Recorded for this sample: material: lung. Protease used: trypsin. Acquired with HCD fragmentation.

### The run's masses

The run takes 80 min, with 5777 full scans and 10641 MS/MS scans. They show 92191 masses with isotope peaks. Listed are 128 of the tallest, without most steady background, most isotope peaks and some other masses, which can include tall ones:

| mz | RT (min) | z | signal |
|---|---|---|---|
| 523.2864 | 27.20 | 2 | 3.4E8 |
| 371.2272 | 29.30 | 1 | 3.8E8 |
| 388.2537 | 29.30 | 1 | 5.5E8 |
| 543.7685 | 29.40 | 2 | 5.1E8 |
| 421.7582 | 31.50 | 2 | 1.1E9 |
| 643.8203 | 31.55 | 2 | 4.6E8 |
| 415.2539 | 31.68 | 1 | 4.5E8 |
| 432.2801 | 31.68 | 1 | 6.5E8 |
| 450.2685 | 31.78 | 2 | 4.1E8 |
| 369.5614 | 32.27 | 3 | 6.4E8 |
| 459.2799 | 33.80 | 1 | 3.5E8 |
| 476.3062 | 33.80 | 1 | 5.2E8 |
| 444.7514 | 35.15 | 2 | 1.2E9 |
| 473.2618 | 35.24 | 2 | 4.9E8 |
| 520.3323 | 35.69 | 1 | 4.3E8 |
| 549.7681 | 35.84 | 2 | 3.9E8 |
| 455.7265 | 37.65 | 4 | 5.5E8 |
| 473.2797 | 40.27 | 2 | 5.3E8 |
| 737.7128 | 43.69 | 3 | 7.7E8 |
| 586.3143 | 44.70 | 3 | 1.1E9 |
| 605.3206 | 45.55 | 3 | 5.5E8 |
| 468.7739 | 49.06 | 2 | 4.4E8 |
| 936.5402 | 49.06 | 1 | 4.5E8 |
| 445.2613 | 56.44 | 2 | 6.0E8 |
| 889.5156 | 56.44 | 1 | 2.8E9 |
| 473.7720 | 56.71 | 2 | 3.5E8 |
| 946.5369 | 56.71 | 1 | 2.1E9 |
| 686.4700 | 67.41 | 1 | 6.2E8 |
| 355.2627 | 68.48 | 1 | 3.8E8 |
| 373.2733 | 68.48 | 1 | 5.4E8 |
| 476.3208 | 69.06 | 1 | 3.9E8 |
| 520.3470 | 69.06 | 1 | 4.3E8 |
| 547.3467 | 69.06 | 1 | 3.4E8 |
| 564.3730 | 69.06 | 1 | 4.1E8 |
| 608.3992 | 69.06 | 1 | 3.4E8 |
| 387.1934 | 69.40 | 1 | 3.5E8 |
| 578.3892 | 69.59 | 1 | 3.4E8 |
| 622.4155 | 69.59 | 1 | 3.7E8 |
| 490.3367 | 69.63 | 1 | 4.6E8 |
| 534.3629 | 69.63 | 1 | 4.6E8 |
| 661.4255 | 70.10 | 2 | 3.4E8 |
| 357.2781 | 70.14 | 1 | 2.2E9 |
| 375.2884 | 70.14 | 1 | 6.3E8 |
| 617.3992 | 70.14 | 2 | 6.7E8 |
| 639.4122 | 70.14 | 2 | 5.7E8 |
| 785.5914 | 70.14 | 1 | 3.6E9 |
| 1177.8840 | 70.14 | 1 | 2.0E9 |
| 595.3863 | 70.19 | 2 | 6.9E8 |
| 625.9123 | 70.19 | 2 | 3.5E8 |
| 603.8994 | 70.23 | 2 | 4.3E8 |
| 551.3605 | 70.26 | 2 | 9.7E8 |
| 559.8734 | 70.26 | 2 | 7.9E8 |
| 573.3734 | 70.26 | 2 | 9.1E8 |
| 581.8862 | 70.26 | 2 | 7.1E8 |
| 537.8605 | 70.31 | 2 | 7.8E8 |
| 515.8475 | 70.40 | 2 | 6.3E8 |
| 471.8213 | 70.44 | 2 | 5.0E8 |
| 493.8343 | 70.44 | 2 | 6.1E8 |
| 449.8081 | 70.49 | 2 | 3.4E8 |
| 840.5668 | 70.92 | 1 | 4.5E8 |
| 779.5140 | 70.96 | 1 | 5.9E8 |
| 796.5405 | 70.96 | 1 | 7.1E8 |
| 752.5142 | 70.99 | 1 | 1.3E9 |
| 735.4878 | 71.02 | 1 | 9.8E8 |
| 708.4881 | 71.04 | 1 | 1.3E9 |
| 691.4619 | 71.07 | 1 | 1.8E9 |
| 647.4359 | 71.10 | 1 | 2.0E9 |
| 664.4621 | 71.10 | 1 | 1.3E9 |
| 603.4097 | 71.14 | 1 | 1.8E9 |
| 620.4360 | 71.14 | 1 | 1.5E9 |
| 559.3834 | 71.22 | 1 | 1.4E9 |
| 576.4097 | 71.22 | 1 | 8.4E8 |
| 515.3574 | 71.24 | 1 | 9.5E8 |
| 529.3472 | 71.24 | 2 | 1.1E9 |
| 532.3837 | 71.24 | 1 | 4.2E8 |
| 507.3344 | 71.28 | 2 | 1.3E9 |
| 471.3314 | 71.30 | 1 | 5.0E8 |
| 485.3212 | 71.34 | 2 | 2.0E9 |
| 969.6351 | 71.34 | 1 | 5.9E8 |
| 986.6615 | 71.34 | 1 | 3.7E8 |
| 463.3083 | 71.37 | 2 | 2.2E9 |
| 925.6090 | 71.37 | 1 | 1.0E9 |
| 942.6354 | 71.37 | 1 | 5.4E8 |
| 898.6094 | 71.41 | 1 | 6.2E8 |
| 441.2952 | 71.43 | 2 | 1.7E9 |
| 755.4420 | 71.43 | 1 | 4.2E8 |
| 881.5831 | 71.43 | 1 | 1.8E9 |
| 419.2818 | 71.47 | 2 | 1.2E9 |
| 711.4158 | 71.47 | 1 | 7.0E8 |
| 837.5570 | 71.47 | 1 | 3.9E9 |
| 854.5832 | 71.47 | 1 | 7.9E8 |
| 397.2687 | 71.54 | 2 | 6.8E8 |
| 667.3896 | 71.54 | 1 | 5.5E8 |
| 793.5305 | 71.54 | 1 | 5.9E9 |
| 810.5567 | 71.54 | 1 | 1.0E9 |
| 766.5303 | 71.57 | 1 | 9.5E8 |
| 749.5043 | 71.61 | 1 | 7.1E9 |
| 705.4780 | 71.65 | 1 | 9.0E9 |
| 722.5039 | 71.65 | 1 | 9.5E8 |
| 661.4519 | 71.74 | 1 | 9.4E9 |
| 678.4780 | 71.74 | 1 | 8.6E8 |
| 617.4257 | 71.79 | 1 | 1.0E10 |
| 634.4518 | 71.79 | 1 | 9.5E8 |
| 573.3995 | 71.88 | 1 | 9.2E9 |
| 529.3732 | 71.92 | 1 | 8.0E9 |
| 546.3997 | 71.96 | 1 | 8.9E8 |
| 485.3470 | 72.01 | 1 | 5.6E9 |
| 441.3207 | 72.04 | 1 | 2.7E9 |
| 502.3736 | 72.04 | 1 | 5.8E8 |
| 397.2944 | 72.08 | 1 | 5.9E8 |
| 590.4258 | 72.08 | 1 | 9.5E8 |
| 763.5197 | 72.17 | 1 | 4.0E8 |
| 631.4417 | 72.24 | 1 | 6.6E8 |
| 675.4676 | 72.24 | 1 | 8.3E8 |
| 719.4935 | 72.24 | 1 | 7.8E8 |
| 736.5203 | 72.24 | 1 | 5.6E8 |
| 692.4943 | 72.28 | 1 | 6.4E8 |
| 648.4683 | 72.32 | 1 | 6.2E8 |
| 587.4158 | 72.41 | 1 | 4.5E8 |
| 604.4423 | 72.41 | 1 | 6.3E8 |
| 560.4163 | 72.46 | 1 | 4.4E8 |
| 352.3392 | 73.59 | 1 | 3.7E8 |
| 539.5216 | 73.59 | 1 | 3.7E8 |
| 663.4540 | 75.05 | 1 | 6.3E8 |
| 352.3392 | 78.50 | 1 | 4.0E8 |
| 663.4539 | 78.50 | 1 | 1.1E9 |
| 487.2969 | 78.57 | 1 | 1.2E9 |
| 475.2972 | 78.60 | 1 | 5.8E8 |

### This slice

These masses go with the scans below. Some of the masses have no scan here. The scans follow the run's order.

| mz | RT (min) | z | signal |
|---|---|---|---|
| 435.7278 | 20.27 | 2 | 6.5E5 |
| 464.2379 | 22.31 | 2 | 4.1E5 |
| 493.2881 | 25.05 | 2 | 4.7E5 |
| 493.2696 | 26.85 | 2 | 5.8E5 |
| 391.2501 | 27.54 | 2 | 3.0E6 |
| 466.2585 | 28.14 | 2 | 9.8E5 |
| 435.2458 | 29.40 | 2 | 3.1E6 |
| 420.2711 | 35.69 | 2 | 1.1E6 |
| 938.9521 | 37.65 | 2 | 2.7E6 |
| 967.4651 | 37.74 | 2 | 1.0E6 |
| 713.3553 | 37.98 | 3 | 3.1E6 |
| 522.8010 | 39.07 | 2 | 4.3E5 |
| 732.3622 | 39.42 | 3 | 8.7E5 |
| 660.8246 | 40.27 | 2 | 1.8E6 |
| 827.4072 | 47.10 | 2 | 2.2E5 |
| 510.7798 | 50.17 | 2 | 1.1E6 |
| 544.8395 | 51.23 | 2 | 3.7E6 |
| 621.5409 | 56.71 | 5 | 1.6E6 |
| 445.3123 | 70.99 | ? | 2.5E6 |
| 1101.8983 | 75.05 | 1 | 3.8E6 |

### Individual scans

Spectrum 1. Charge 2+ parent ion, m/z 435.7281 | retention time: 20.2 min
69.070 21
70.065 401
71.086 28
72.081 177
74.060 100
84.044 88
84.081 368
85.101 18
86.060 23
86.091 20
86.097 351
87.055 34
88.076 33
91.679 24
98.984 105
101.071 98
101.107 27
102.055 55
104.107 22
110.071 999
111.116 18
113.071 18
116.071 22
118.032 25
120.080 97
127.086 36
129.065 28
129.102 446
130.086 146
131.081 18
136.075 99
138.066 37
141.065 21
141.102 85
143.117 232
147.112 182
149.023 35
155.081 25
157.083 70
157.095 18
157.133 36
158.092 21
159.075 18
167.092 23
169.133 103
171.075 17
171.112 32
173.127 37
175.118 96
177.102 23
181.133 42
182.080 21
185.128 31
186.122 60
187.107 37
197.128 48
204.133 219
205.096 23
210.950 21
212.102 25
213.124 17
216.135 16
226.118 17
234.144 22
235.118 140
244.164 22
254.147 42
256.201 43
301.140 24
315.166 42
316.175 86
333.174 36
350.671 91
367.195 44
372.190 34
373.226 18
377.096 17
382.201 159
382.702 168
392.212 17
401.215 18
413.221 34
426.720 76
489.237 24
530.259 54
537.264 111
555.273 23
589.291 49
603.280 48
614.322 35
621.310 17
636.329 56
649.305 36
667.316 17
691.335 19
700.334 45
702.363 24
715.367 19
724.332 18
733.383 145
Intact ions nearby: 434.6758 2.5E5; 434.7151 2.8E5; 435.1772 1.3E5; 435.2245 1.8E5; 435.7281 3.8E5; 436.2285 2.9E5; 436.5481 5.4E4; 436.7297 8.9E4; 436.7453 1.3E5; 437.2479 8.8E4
First choice: HPVGFEGK (99%)
Fragment annotation:
imm P: 70.065
imm V: 72.081
imm E-H2O: 84.044
imm K-NH3: 84.081
imm K: 101.107
imm E: 102.055
imm H: 110.071
imm F: 120.080
y1-H2O: 129.102
y1-NH3: 130.086
y1: 147.112
VG internal: 157.095
PV-CO internal: 169.133
GF-CO internal: 177.102
y2-H2O: 186.122
y2-NH3: 187.107
PV internal: 197.128
y2: 204.133
GF internal: 205.096
b2: 235.118
PVG internal: 254.147
y3-H2O: 315.166
b3-H2O: 316.175
y3: 333.174
y7++: 367.195
PVGF internal: 401.215
parent-H2O++: 426.720
PVGFE internal: 530.259
y5: 537.264
y6: 636.329
b6-H2O: 649.305
b6: 667.316
y7-H2O: 715.367
b7: 724.332
y7: 733.383

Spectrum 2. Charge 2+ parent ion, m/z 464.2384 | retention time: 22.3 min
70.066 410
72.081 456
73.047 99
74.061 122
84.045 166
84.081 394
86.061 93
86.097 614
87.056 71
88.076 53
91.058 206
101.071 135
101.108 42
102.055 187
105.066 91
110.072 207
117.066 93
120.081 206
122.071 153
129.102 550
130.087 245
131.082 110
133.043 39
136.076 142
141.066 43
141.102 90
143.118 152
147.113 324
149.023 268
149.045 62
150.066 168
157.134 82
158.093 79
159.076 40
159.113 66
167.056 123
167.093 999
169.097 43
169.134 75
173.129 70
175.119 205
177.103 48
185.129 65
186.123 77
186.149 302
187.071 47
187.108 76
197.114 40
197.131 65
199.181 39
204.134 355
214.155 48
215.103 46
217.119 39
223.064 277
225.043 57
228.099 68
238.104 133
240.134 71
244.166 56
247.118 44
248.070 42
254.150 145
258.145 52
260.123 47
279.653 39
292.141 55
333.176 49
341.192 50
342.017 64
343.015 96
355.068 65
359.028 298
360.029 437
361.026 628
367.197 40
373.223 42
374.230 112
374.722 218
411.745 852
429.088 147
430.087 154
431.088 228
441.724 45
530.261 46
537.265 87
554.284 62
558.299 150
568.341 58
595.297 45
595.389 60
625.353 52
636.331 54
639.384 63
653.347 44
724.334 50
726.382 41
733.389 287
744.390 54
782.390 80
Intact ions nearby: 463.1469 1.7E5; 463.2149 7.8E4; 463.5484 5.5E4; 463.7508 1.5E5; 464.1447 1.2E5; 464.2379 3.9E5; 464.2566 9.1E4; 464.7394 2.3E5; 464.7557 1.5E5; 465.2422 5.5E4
First choice: (cam)-HPVGFEGK (40%); else H(cam)PVGFEGK (35%)
Same sequence; the site is what is uncertain.
Fragment annotation for the leading candidate:
imm P: 70.066
imm V: 72.081
imm E-H2O: 84.045
imm K-NH3: 84.081
imm K: 101.108
imm E: 102.055
imm H: 110.072
imm F: 120.081
y1-H2O: 129.102
y1-NH3: 130.087
y1: 147.113
a1: 167.093
y2-H2O: 186.123
y2-NH3: 187.108
y2: 204.134
PVG internal: 254.150
b2: 292.141
y3: 333.176
y7++: 367.197
PVGFE internal: 530.261
y5: 537.265
b5: 595.297
y6: 636.331
b6: 724.334
y7: 733.389

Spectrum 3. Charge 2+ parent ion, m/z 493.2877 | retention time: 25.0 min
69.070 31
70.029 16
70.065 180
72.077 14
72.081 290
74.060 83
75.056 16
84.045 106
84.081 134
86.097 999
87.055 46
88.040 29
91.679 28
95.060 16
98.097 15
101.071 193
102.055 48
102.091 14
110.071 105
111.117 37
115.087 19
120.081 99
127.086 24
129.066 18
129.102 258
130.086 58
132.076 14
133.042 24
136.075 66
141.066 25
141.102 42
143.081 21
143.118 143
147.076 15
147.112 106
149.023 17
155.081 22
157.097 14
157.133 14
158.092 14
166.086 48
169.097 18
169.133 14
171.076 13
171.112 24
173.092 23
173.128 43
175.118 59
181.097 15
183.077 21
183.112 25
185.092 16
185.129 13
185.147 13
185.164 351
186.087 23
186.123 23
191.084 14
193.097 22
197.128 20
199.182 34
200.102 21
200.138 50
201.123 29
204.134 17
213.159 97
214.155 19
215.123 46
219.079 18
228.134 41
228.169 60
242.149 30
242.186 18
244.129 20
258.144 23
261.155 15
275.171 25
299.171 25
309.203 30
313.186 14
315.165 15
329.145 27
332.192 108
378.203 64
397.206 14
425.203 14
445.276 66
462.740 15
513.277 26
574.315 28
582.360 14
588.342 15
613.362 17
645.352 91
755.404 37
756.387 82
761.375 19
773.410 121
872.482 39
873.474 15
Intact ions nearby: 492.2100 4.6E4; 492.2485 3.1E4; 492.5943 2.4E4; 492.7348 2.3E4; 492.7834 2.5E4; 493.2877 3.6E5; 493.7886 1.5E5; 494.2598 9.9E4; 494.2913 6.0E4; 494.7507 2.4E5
First choice: IVQAEIGQK (99%)
Fragment annotation:
imm V: 72.081
imm E-H2O: 84.045
imm K-NH3: 84.081
imm L/I: 86.097
imm Q: 101.071
imm E: 102.055
y1-H2O: 129.102
y1-NH3: 130.086
IG-CO internal: 143.118
y1: 147.112
GQ-CO internal: 158.092
IG internal: 171.112
a2: 185.164
GQ internal: 186.087
QA internal: 200.102
VQ-CO internal: 200.138
b2: 213.159
VQ internal: 228.134
y2-NH3: 258.144
y2: 275.171
VQA internal: 299.171
y3-NH3: 315.165
QAE internal: 329.145
y3: 332.192
y7-H2O++: 378.203
y4: 445.276
y5: 574.315
y6: 645.352
y7-H2O: 755.404
y7-NH3: 756.387
y7: 773.410
y8: 872.482

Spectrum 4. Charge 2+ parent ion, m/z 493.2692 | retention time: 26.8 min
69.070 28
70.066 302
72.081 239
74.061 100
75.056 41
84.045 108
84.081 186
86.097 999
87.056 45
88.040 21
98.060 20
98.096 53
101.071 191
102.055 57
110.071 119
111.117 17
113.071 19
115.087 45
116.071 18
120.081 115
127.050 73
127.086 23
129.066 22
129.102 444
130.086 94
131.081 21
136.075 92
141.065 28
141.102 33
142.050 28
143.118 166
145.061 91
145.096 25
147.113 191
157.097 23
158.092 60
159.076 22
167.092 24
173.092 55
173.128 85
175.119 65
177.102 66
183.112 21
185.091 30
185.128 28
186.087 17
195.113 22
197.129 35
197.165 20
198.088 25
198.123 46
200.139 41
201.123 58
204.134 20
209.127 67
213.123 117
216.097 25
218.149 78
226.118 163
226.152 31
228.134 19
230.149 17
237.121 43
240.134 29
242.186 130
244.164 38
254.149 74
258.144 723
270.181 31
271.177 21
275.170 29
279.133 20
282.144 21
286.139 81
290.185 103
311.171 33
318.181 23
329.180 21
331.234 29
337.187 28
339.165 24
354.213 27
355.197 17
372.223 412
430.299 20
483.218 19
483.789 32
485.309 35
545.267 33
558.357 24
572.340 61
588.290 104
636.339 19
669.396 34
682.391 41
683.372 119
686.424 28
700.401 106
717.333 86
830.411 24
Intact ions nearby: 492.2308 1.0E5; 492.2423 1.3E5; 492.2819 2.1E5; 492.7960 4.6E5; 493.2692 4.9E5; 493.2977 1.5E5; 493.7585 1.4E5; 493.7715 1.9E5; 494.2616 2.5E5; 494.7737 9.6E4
First choice: (cam)-DIQSLPQK (70%)
Fragment annotation:
imm P: 70.066
imm Q-NH3: 84.045
imm K-NH3: 84.081
imm L/I: 86.097
imm D: 88.040
imm Q: 101.071
y1-H2O: 129.102
y1-NH3: 130.086
a1: 145.061
y1: 147.113
SL-CO internal: 173.128
SL-H2O internal: 183.112
QS-H2O internal: 198.088
PQ-CO internal: 198.123
SL internal: 201.123
QS internal: 216.097
PQ internal: 226.118
a2: 258.144
y2: 275.170
b2: 286.139
IQS-H2O internal: 311.171
IQS internal: 329.180
y3-H2O: 354.213
y3-NH3: 355.197
y3: 372.223
b4-H2O: 483.218
y4: 485.309
y5: 572.340
y6-H2O: 682.391
y6-NH3: 683.372
y6: 700.401

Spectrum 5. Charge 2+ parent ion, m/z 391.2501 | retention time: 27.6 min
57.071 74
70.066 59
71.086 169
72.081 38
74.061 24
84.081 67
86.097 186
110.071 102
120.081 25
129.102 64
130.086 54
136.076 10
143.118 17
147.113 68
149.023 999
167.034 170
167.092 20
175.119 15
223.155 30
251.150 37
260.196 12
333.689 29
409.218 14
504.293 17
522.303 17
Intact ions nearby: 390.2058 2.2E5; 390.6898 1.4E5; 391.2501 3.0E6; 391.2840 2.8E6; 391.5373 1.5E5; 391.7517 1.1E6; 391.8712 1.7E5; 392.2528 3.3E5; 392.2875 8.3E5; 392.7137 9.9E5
First choice: HLASLIK (75%)
Fragment annotation:
imm K-NH3: 84.081
imm L/I: 86.097
imm H: 110.071
y1-H2O: 129.102
y1-NH3: 130.086
y1: 147.113
a2: 223.155
b2: 251.150
y2: 260.196
b4: 409.218
b5-H2O: 504.293
b5: 522.303

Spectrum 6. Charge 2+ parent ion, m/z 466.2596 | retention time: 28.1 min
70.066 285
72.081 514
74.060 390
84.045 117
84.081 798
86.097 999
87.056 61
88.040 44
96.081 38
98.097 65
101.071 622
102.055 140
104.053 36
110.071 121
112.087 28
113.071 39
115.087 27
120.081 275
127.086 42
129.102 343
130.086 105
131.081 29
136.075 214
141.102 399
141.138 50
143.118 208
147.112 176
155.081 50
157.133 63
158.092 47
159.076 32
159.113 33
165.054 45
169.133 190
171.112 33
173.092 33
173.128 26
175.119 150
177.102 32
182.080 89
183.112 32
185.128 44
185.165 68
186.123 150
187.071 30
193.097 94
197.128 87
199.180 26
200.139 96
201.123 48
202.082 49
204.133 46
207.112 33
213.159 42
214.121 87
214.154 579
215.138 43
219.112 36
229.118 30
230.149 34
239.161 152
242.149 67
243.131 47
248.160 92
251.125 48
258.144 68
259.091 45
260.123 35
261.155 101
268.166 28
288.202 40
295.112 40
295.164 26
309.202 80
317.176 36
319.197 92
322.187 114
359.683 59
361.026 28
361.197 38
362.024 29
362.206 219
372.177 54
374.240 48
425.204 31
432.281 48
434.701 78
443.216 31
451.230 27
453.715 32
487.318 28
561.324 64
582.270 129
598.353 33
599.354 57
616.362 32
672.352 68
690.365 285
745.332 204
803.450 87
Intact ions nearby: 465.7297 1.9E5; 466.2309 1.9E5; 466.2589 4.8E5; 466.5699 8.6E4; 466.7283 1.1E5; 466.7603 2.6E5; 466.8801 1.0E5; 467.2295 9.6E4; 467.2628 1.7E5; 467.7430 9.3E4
First choice: (cam)-ALEELATK (70%)
Fragment annotation:
imm T: 74.060
imm E-H2O: 84.045
imm K-NH3: 84.081
imm L/I: 86.097
a1: 101.071
imm E: 102.055
y1-H2O: 129.102
y1-NH3: 130.086
y1: 147.112
a2: 214.154
y2-H2O: 230.149
b2: 242.149
y2: 248.160
y3: 319.197
LEE internal: 372.177
y4: 432.281
EELA internal: 443.216
y5: 561.324
y6-H2O: 672.352
y6: 690.365
y7: 803.450

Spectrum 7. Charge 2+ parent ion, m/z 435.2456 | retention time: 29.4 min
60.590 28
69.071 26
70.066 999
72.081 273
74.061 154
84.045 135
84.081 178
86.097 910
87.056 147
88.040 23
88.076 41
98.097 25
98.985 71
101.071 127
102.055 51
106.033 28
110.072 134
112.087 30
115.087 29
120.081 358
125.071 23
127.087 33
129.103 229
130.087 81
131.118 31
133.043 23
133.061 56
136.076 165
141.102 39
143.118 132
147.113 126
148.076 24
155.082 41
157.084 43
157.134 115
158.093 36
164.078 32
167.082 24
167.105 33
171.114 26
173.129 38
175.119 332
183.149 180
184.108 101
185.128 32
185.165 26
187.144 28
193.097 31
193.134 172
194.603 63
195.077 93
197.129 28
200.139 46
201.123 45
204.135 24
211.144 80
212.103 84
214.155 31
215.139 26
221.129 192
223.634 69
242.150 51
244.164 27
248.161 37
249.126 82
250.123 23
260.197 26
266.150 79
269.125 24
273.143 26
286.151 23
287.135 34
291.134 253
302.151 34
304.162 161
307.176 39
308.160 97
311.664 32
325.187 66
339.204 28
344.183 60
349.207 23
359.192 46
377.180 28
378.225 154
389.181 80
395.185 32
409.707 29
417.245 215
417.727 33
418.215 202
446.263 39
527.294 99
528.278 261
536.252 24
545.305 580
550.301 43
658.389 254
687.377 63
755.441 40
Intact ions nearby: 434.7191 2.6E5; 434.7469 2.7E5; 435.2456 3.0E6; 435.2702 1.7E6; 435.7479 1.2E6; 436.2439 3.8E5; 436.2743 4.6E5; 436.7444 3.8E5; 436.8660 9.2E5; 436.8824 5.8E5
First choice: NPLQIER (99%)
Fragment annotation:
imm P: 70.066
imm E-H2O: 84.045
imm L/I: 86.097
a1: 87.056
imm Q: 101.071
imm E: 102.055
imm R-NH3: 112.087
y1-NH3: 158.093
y1: 175.119
PL-CO internal: 183.149
a2: 184.108
b2-NH3: 195.077
PL internal: 211.144
b2: 212.103
LQ-CO internal: 214.155
LQ internal: 242.150
y2-H2O: 286.151
y2-NH3: 287.135
y2: 304.162
b3-H2O: 307.176
b3-NH3: 308.160
b3: 325.187
PLQ internal: 339.204
y6++: 378.225
y3: 417.245
y4-H2O: 527.294
y4-NH3: 528.278
y4: 545.305
y5: 658.389
y6: 755.441

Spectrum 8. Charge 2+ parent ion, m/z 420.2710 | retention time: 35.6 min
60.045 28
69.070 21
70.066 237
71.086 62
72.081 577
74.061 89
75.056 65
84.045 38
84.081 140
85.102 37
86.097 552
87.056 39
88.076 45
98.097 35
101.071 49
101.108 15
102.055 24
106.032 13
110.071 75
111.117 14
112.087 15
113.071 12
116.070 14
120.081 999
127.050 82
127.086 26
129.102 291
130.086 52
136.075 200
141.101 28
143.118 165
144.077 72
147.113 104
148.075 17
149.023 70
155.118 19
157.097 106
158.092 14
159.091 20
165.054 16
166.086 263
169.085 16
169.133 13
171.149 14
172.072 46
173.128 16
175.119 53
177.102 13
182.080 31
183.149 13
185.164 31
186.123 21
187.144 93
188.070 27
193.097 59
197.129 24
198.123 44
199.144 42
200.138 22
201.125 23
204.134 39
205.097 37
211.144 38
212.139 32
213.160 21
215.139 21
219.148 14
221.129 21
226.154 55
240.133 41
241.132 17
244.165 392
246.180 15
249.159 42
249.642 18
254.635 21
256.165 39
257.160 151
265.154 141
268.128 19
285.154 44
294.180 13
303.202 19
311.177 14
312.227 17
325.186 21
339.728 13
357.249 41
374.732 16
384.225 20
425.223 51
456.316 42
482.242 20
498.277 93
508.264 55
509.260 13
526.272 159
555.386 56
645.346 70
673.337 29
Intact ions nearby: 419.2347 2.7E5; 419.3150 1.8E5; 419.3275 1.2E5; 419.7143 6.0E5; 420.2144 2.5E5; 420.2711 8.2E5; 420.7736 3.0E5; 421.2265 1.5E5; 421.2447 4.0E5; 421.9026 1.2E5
First choice: (cam)-NLVVIPK (75%)
Fragment annotation:
imm P: 70.066
imm V: 72.081
imm K-NH3: 84.081
imm L/I: 86.097
imm N: 87.056
imm K: 101.108
y1-H2O: 129.102
y1-NH3: 130.086
a1: 144.077
y1: 147.113
b1: 172.072
y2-H2O: 226.154
y2: 244.165
a2: 257.160
b2-NH3: 268.128
b2: 285.154
LVV internal: 312.227
y3: 357.249
b3: 384.225
y4: 456.316
y5: 555.386

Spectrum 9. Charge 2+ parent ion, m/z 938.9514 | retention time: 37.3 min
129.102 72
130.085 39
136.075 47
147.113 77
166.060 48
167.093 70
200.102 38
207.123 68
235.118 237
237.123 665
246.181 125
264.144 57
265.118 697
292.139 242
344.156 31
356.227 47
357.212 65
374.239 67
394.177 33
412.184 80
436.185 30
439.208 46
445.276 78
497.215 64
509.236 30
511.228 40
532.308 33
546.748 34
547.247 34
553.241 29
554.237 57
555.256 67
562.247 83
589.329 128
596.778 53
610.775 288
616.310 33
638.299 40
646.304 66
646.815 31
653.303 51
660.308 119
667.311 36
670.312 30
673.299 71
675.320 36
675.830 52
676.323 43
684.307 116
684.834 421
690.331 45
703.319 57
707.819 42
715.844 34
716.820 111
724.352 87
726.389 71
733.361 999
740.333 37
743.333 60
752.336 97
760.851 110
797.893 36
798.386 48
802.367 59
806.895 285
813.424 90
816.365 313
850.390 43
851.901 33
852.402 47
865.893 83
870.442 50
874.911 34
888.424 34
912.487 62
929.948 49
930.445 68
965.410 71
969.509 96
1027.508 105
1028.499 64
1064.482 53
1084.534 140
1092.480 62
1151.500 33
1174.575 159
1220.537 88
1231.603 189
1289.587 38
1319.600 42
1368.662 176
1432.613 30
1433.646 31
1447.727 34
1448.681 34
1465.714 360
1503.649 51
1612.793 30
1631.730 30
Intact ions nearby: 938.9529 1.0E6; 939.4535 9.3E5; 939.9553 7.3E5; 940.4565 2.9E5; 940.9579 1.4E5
First choice: TYFPHFDVSHGSQAVKG (35%); else TYFPHFDVSHGSAQVKG (35%)
Two adjacent residues could be the other way round.
Fragment annotation for the leading candidate:
imm Y: 136.075
QA internal: 200.102
PH-CO internal: 207.123
PH internal: 235.118
a2: 237.123
b2: 265.118
GSQA internal: 344.156
y4-H2O: 356.227
y4-NH3: 357.212
y4: 374.239
b3-H2O: 394.177
b3: 412.184
PHFD internal: 497.215
b4: 509.236
y6: 589.329
y12++: 616.310
y13-H2O++: 675.830
y13-NH3++: 676.323
y13++: 684.834
y14-H2O++: 724.352
y14++: 733.361
b13-H2O++: 743.333
b13++: 752.336
y15-H2O++: 797.893
y15-NH3++: 798.386
y15++: 806.895
y9: 870.442
y16++: 888.424
parent-H2O++: 929.948
parent-NH3++: 930.445
y10: 969.509
y11: 1084.534
y12: 1231.603
y13: 1368.662
y14-NH3: 1448.681
y14: 1465.714
b13: 1503.649
y15: 1612.793

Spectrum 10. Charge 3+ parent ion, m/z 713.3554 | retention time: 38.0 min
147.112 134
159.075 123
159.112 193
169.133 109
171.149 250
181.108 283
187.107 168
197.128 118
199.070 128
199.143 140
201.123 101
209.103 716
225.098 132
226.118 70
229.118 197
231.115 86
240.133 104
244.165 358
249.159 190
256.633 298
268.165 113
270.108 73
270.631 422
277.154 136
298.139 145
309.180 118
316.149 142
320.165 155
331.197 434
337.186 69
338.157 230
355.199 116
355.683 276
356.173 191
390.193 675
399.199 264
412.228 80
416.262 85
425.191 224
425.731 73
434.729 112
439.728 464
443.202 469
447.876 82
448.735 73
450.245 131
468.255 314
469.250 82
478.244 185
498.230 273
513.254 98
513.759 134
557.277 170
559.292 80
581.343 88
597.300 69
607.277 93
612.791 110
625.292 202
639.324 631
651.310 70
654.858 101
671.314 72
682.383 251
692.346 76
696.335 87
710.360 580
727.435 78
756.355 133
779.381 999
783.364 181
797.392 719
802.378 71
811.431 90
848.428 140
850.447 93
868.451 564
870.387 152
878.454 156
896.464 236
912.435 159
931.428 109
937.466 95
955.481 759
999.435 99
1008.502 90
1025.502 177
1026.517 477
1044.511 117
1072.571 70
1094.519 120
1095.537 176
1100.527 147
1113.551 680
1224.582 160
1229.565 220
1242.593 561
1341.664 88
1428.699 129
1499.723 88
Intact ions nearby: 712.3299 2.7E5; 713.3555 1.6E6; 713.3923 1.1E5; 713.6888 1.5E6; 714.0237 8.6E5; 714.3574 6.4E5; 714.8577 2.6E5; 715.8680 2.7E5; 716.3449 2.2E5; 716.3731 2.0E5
First choice: HAFSPVASVESASGETLHSPK (99%)
Fragment annotation:
y1: 147.112
AS internal: 159.075
SV-CO internal: 159.112
PV-CO internal: 169.133
a2: 181.108
SV internal: 187.107
PV internal: 197.128
VE-CO internal: 201.123
b2: 209.103
HS internal: 225.098
y4-NH3++: 226.118
VE internal: 229.118
y2: 244.165
PVA internal: 268.165
b5++: 270.631
SVE-H2O internal: 298.139
SVE internal: 316.149
b6++: 320.165
y3: 331.197
b3-H2O: 338.157
SPVA internal: 355.199
b7++: 355.683
b3: 356.173
b8-H2O++: 390.193
b8++: 399.199
b4-H2O: 425.191
y8++: 434.729
b9-H2O++: 439.728
b4: 443.202
b9++: 448.735
y4-H2O: 450.245
y4: 468.255
y9++: 478.244
b10++: 513.254
y10++: 513.759
y11++: 557.277
y5: 581.343
y12-H2O++: 612.791
b6: 639.324
y6: 682.383
b7-H2O: 692.346
b7: 710.360
b8-H2O: 779.381
b8: 797.392
y7: 811.431
y17++: 848.428
y8-H2O: 850.447
y8: 868.451
b9-H2O: 878.454
b9: 896.464
y9-H2O: 937.466
y9: 955.481
y10-H2O: 1008.502
b10: 1025.502
y10: 1026.517
b11-H2O: 1094.519
y11-H2O: 1095.537
y11: 1113.551
y12-H2O: 1224.582
y12: 1242.593
y13: 1341.664
y14: 1428.699
y15: 1499.723

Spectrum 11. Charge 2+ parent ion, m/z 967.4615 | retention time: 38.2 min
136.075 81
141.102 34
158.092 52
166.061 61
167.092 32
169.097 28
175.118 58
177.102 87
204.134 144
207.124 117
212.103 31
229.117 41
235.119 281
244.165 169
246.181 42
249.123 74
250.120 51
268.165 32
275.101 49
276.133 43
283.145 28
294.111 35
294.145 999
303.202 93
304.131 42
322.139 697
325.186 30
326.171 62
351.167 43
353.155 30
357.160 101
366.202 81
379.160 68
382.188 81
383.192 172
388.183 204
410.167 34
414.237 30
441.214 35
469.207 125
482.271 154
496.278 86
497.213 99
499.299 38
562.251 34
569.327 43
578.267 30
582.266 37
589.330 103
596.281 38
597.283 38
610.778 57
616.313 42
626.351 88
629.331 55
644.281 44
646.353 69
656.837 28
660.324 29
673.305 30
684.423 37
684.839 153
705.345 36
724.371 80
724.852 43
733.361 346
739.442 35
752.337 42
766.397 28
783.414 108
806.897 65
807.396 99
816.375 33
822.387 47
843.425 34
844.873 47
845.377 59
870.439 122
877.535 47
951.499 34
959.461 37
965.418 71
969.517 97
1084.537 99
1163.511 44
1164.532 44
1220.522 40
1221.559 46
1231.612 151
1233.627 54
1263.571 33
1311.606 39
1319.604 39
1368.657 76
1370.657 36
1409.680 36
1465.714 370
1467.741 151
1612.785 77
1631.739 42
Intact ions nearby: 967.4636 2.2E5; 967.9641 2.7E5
First choice: (cam)-TYFPHFDVSHGSAQVKG (65%)
Fragment annotation:
imm Y: 136.075
y2: 204.134
PH-CO internal: 207.124
PH internal: 235.119
a2: 294.145
y3: 303.202
b2-H2O: 304.131
b2: 322.139
HGSA internal: 353.155
FPH internal: 382.188
y4-NH3: 414.237
a3: 441.214
b3: 469.207
PHFD internal: 497.213
y6: 589.330
PHFDV internal: 596.281
y12++: 616.313
y7-NH3: 629.331
y7: 646.353
b11++: 673.305
y13++: 684.839
y14-NH3++: 724.852
y14++: 733.361
b13++: 752.337
y8-NH3: 766.397
y8: 783.414
y15++: 806.897
y15++ M+1: 807.396
b14++: 816.375
y9: 870.439
y10-H2O: 951.499
b7: 965.418
y10: 969.517
y11: 1084.537
y12: 1231.612
y13: 1368.657
y14: 1465.714
y15: 1612.785
b14: 1631.739

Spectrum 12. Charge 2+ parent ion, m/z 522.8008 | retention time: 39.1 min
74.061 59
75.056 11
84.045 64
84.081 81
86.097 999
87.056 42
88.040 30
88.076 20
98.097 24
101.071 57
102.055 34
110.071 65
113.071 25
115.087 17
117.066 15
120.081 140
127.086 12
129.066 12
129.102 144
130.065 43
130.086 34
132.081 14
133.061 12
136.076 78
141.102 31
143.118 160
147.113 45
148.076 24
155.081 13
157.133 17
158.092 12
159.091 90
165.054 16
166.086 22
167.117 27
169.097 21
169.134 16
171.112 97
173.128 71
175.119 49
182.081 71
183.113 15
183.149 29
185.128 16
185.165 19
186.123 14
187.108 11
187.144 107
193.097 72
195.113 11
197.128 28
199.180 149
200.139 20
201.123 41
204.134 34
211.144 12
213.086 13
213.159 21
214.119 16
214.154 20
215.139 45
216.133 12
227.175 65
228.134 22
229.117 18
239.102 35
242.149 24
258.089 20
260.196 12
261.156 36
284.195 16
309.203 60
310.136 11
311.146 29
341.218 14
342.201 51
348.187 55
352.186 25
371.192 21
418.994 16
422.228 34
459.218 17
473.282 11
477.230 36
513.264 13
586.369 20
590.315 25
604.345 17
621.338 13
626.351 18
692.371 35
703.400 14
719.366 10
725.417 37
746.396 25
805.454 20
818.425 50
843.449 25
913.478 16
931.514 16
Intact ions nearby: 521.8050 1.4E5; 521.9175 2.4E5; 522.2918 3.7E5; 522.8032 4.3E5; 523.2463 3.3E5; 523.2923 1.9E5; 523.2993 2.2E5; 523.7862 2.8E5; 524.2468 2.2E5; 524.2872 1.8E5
First choice: ILDLIE(cam)SGK (25%)
Fragment annotation:
imm K-NH3: 84.081
imm L/I: 86.097
imm D: 88.040
y1-H2O: 129.102
y1-NH3: 130.086
y1: 147.113
y2-H2O: 186.123
y2-NH3: 187.108
a2: 199.180
y2: 204.134
b2: 227.175
b3: 342.201
y4-H2O: 459.218
y4: 477.230
y5: 590.315
y6: 703.400
y7: 818.425
y8: 931.514

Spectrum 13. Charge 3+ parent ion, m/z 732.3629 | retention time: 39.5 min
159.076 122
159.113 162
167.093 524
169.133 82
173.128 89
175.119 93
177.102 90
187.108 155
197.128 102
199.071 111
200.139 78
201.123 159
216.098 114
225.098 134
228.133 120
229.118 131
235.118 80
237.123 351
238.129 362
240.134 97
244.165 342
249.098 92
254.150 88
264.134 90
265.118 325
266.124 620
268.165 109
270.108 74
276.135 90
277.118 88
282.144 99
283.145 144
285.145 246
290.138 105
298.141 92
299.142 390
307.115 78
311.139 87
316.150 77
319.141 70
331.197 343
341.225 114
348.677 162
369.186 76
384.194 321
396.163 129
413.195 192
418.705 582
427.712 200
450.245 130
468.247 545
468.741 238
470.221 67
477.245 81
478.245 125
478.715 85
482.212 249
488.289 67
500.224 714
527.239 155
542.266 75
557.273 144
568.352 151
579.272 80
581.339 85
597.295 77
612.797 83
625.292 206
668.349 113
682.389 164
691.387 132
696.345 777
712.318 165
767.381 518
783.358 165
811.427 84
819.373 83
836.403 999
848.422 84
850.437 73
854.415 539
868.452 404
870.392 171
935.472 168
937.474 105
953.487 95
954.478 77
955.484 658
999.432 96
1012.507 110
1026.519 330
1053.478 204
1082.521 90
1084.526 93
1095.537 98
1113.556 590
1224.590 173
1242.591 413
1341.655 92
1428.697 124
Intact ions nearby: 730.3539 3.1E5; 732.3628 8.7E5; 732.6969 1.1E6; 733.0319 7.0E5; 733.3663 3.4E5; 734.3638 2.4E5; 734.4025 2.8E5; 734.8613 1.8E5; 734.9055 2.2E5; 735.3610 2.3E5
First choice: H(cam)AFSPVASVESASGETLHSPK (40%); else (cam)-HAFSPVASVESASGETLHSPK (30%)
Same sequence; the site is what is uncertain.
Fragment annotation for the leading candidate:
AS internal: 159.076
SV-CO internal: 159.113
a1: 167.093
PV-CO internal: 169.133
SV internal: 187.108
PV internal: 197.128
VE-CO internal: 201.123
ASG internal: 216.098
HS internal: 225.098
VE internal: 229.118
a2: 238.129
y2: 244.165
b2: 266.124
PVA internal: 268.165
b5-H2O++: 290.138
SVE-H2O internal: 298.141
b5++: 299.142
SVE internal: 316.150
y3: 331.197
b6++: 348.677
b7++: 384.194
b3: 413.195
b8-H2O++: 418.705
b8++: 427.712
y4-H2O: 450.245
b9++: 477.245
y9++: 478.245
b4-H2O: 482.212
b4: 500.224
y11++: 557.273
b5-H2O: 579.272
y5: 581.339
y12-H2O++: 612.797
a6: 668.349
y6: 682.389
b6: 696.345
b7: 767.381
y7: 811.427
b8-H2O: 836.403
y17++: 848.422
y8-H2O: 850.437
b8: 854.415
y8: 868.452
b9-H2O: 935.472
y9-H2O: 937.474
b9: 953.487
y9: 955.484
y10: 1026.519
b10: 1082.521
y11-H2O: 1095.537
y11: 1113.556
y12-H2O: 1224.590
y12: 1242.591
y13: 1341.655
y14: 1428.697

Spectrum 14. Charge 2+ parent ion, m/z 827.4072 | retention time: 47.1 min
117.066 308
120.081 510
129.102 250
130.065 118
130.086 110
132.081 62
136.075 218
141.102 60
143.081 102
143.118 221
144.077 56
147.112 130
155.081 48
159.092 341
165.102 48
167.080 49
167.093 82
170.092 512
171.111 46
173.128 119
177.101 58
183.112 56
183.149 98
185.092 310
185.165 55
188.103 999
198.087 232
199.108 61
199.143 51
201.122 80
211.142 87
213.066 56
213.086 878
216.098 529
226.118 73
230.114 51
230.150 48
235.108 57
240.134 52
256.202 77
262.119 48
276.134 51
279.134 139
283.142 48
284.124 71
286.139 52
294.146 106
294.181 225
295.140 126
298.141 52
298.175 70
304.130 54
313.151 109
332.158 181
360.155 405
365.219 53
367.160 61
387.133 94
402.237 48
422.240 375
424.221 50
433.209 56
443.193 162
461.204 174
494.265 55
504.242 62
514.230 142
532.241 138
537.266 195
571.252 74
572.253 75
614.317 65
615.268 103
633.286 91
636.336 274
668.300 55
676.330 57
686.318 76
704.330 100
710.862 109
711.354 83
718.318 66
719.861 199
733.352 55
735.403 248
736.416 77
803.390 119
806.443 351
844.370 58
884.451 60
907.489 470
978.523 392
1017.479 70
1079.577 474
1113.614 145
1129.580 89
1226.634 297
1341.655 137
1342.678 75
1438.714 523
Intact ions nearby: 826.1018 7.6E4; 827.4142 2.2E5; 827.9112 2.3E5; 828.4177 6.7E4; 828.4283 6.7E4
First choice: (cam)-SAPDFTATAVVDGAFK (65%)
Fragment annotation:
a1: 117.066
imm F: 120.081
y1-H2O: 129.102
y1-NH3: 130.086
AV-CO internal: 143.118
y1: 147.112
AV internal: 171.111
PD-CO internal: 185.092
a2: 188.103
b2-H2O: 198.087
VV internal: 199.143
PD internal: 213.086
b2: 216.098
GAF internal: 276.134
APD internal: 284.124
y2: 294.181
b3-H2O: 295.140
b3: 313.151
PDF internal: 360.155
y3: 365.219
y4: 422.240
PDFT internal: 461.204
PDFTA internal: 532.241
y5: 537.266
PDFTAT internal: 633.286
y6: 636.336
y14-H2O++: 710.862
y14-NH3++: 711.354
y14++: 719.861
y7: 735.403
y8: 806.443
y9: 907.489
y10: 978.523
y11: 1079.577
y12: 1226.634
y13: 1341.655
y14: 1438.714

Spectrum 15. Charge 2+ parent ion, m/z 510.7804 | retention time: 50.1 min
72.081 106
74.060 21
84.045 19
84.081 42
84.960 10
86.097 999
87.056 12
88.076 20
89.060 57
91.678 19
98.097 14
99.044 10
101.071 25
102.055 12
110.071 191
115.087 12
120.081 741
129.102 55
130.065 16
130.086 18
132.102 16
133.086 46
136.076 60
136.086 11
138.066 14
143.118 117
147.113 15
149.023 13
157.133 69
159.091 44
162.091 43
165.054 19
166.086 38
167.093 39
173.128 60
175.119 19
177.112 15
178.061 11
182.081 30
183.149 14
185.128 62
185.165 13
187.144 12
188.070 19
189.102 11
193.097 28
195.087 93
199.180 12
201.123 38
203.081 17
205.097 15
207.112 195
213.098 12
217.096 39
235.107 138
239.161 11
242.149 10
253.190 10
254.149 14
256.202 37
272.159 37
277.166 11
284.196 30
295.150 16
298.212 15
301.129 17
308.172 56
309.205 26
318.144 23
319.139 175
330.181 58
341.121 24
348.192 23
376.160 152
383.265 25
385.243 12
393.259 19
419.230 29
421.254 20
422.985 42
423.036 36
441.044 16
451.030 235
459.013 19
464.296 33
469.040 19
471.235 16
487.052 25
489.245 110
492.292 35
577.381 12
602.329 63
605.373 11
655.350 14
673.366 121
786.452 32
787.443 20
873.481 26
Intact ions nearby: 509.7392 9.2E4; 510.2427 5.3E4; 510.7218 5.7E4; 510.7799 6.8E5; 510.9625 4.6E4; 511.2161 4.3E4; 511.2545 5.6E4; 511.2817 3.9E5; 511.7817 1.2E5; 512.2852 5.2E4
First choice: FSIAILGHY (99%)
Fragment annotation:
imm L/I: 86.097
imm H: 110.071
imm F: 120.081
imm Y: 136.076
IA-CO internal: 157.133
GH-CO internal: 167.093
SI-CO internal: 173.128
y1: 182.081
IA internal: 185.128
GH internal: 195.087
SI internal: 201.123
a2: 207.112
b2-H2O: 217.096
b2: 235.107
SIA-H2O internal: 254.149
SIA internal: 272.159
ILG internal: 284.196
IAI internal: 298.212
y2-H2O: 301.129
LGH internal: 308.172
y2: 319.139
b3-H2O: 330.181
b3: 348.192
y3: 376.160
SIAI internal: 385.243
b4: 419.230
ILGH internal: 421.254
y4-H2O: 471.235
y4: 489.245
y5: 602.329
y6: 673.366
y7: 786.452
y8: 873.481

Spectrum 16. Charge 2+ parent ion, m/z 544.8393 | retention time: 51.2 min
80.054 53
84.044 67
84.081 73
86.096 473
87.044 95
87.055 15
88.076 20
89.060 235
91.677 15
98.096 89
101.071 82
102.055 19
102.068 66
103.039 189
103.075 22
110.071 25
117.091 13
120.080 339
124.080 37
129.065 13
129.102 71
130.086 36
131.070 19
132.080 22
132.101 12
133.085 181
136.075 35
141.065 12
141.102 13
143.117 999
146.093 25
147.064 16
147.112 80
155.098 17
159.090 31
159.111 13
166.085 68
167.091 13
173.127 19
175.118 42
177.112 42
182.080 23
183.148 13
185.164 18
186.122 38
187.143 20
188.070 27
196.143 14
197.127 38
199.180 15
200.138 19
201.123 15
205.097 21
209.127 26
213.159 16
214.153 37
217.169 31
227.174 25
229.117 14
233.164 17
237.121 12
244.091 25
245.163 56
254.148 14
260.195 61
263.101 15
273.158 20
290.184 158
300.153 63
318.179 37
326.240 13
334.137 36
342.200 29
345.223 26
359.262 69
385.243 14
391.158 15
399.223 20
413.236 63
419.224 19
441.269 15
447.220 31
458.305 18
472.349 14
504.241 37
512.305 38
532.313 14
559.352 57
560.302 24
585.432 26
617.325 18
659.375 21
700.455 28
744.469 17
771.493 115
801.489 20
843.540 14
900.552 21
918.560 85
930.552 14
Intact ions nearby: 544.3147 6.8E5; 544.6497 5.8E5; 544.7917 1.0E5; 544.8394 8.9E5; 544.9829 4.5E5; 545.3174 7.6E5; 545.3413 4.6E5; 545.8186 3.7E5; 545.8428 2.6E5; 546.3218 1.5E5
First choice: (cam)-IFADLIVLK (75%)
Fragment annotation:
imm K-NH3: 84.081
imm L/I: 86.096
imm F: 120.080
y1-H2O: 129.102
y1-NH3: 130.086
a1: 143.117
y1: 147.112
IV-CO internal: 185.164
LI-CO internal: 199.180
DL-CO internal: 201.123
IV internal: 213.159
LI internal: 227.174
DL internal: 229.117
y2: 260.195
a2: 290.184
ADL internal: 300.153
b2: 318.179
LIV internal: 326.240
FAD internal: 334.137
DLI internal: 342.200
y3: 359.262
ADLI internal: 413.236
DLIV internal: 441.269
FADL internal: 447.220
y4: 472.349
b4: 504.241
y5: 585.432
b5: 617.325
y6: 700.455
y7: 771.493
y8-H2O: 900.552
y8: 918.560

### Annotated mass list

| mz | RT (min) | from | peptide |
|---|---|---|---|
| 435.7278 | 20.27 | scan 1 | HPVGFEGK |
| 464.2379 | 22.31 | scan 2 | (cam)-HPVGFEGK (only a guess) |
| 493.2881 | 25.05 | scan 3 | IVQAEIGQK |
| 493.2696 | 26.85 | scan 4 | (cam)-DIQSLPQK (uncertain) |
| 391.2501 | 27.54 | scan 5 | HLASLIK (uncertain) |
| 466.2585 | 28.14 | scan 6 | (cam)-ALEELATK (uncertain) |
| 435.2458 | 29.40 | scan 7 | NPLQIER |
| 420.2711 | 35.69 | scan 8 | (cam)-NLVVIPK (uncertain) |
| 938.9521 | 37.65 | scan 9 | TYFPHFDVSHGSQAVKG (only a guess) |
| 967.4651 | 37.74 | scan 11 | (cam)-TYFPHFDVSHGSAQVKG (uncertain) |
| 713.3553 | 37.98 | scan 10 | HAFSPVASVESASGETLHSPK |
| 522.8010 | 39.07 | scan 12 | ILDLIE(cam)SGK (only a guess) |
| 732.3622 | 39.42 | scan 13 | H(cam)AFSPVASVESASGETLHSPK (only a guess) |
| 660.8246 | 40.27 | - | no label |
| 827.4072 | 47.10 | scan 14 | (cam)-SAPDFTATAVVDGAFK (uncertain) |
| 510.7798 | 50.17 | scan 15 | FSIAILGHY |
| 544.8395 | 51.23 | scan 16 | (cam)-IFADLIVLK (uncertain) |
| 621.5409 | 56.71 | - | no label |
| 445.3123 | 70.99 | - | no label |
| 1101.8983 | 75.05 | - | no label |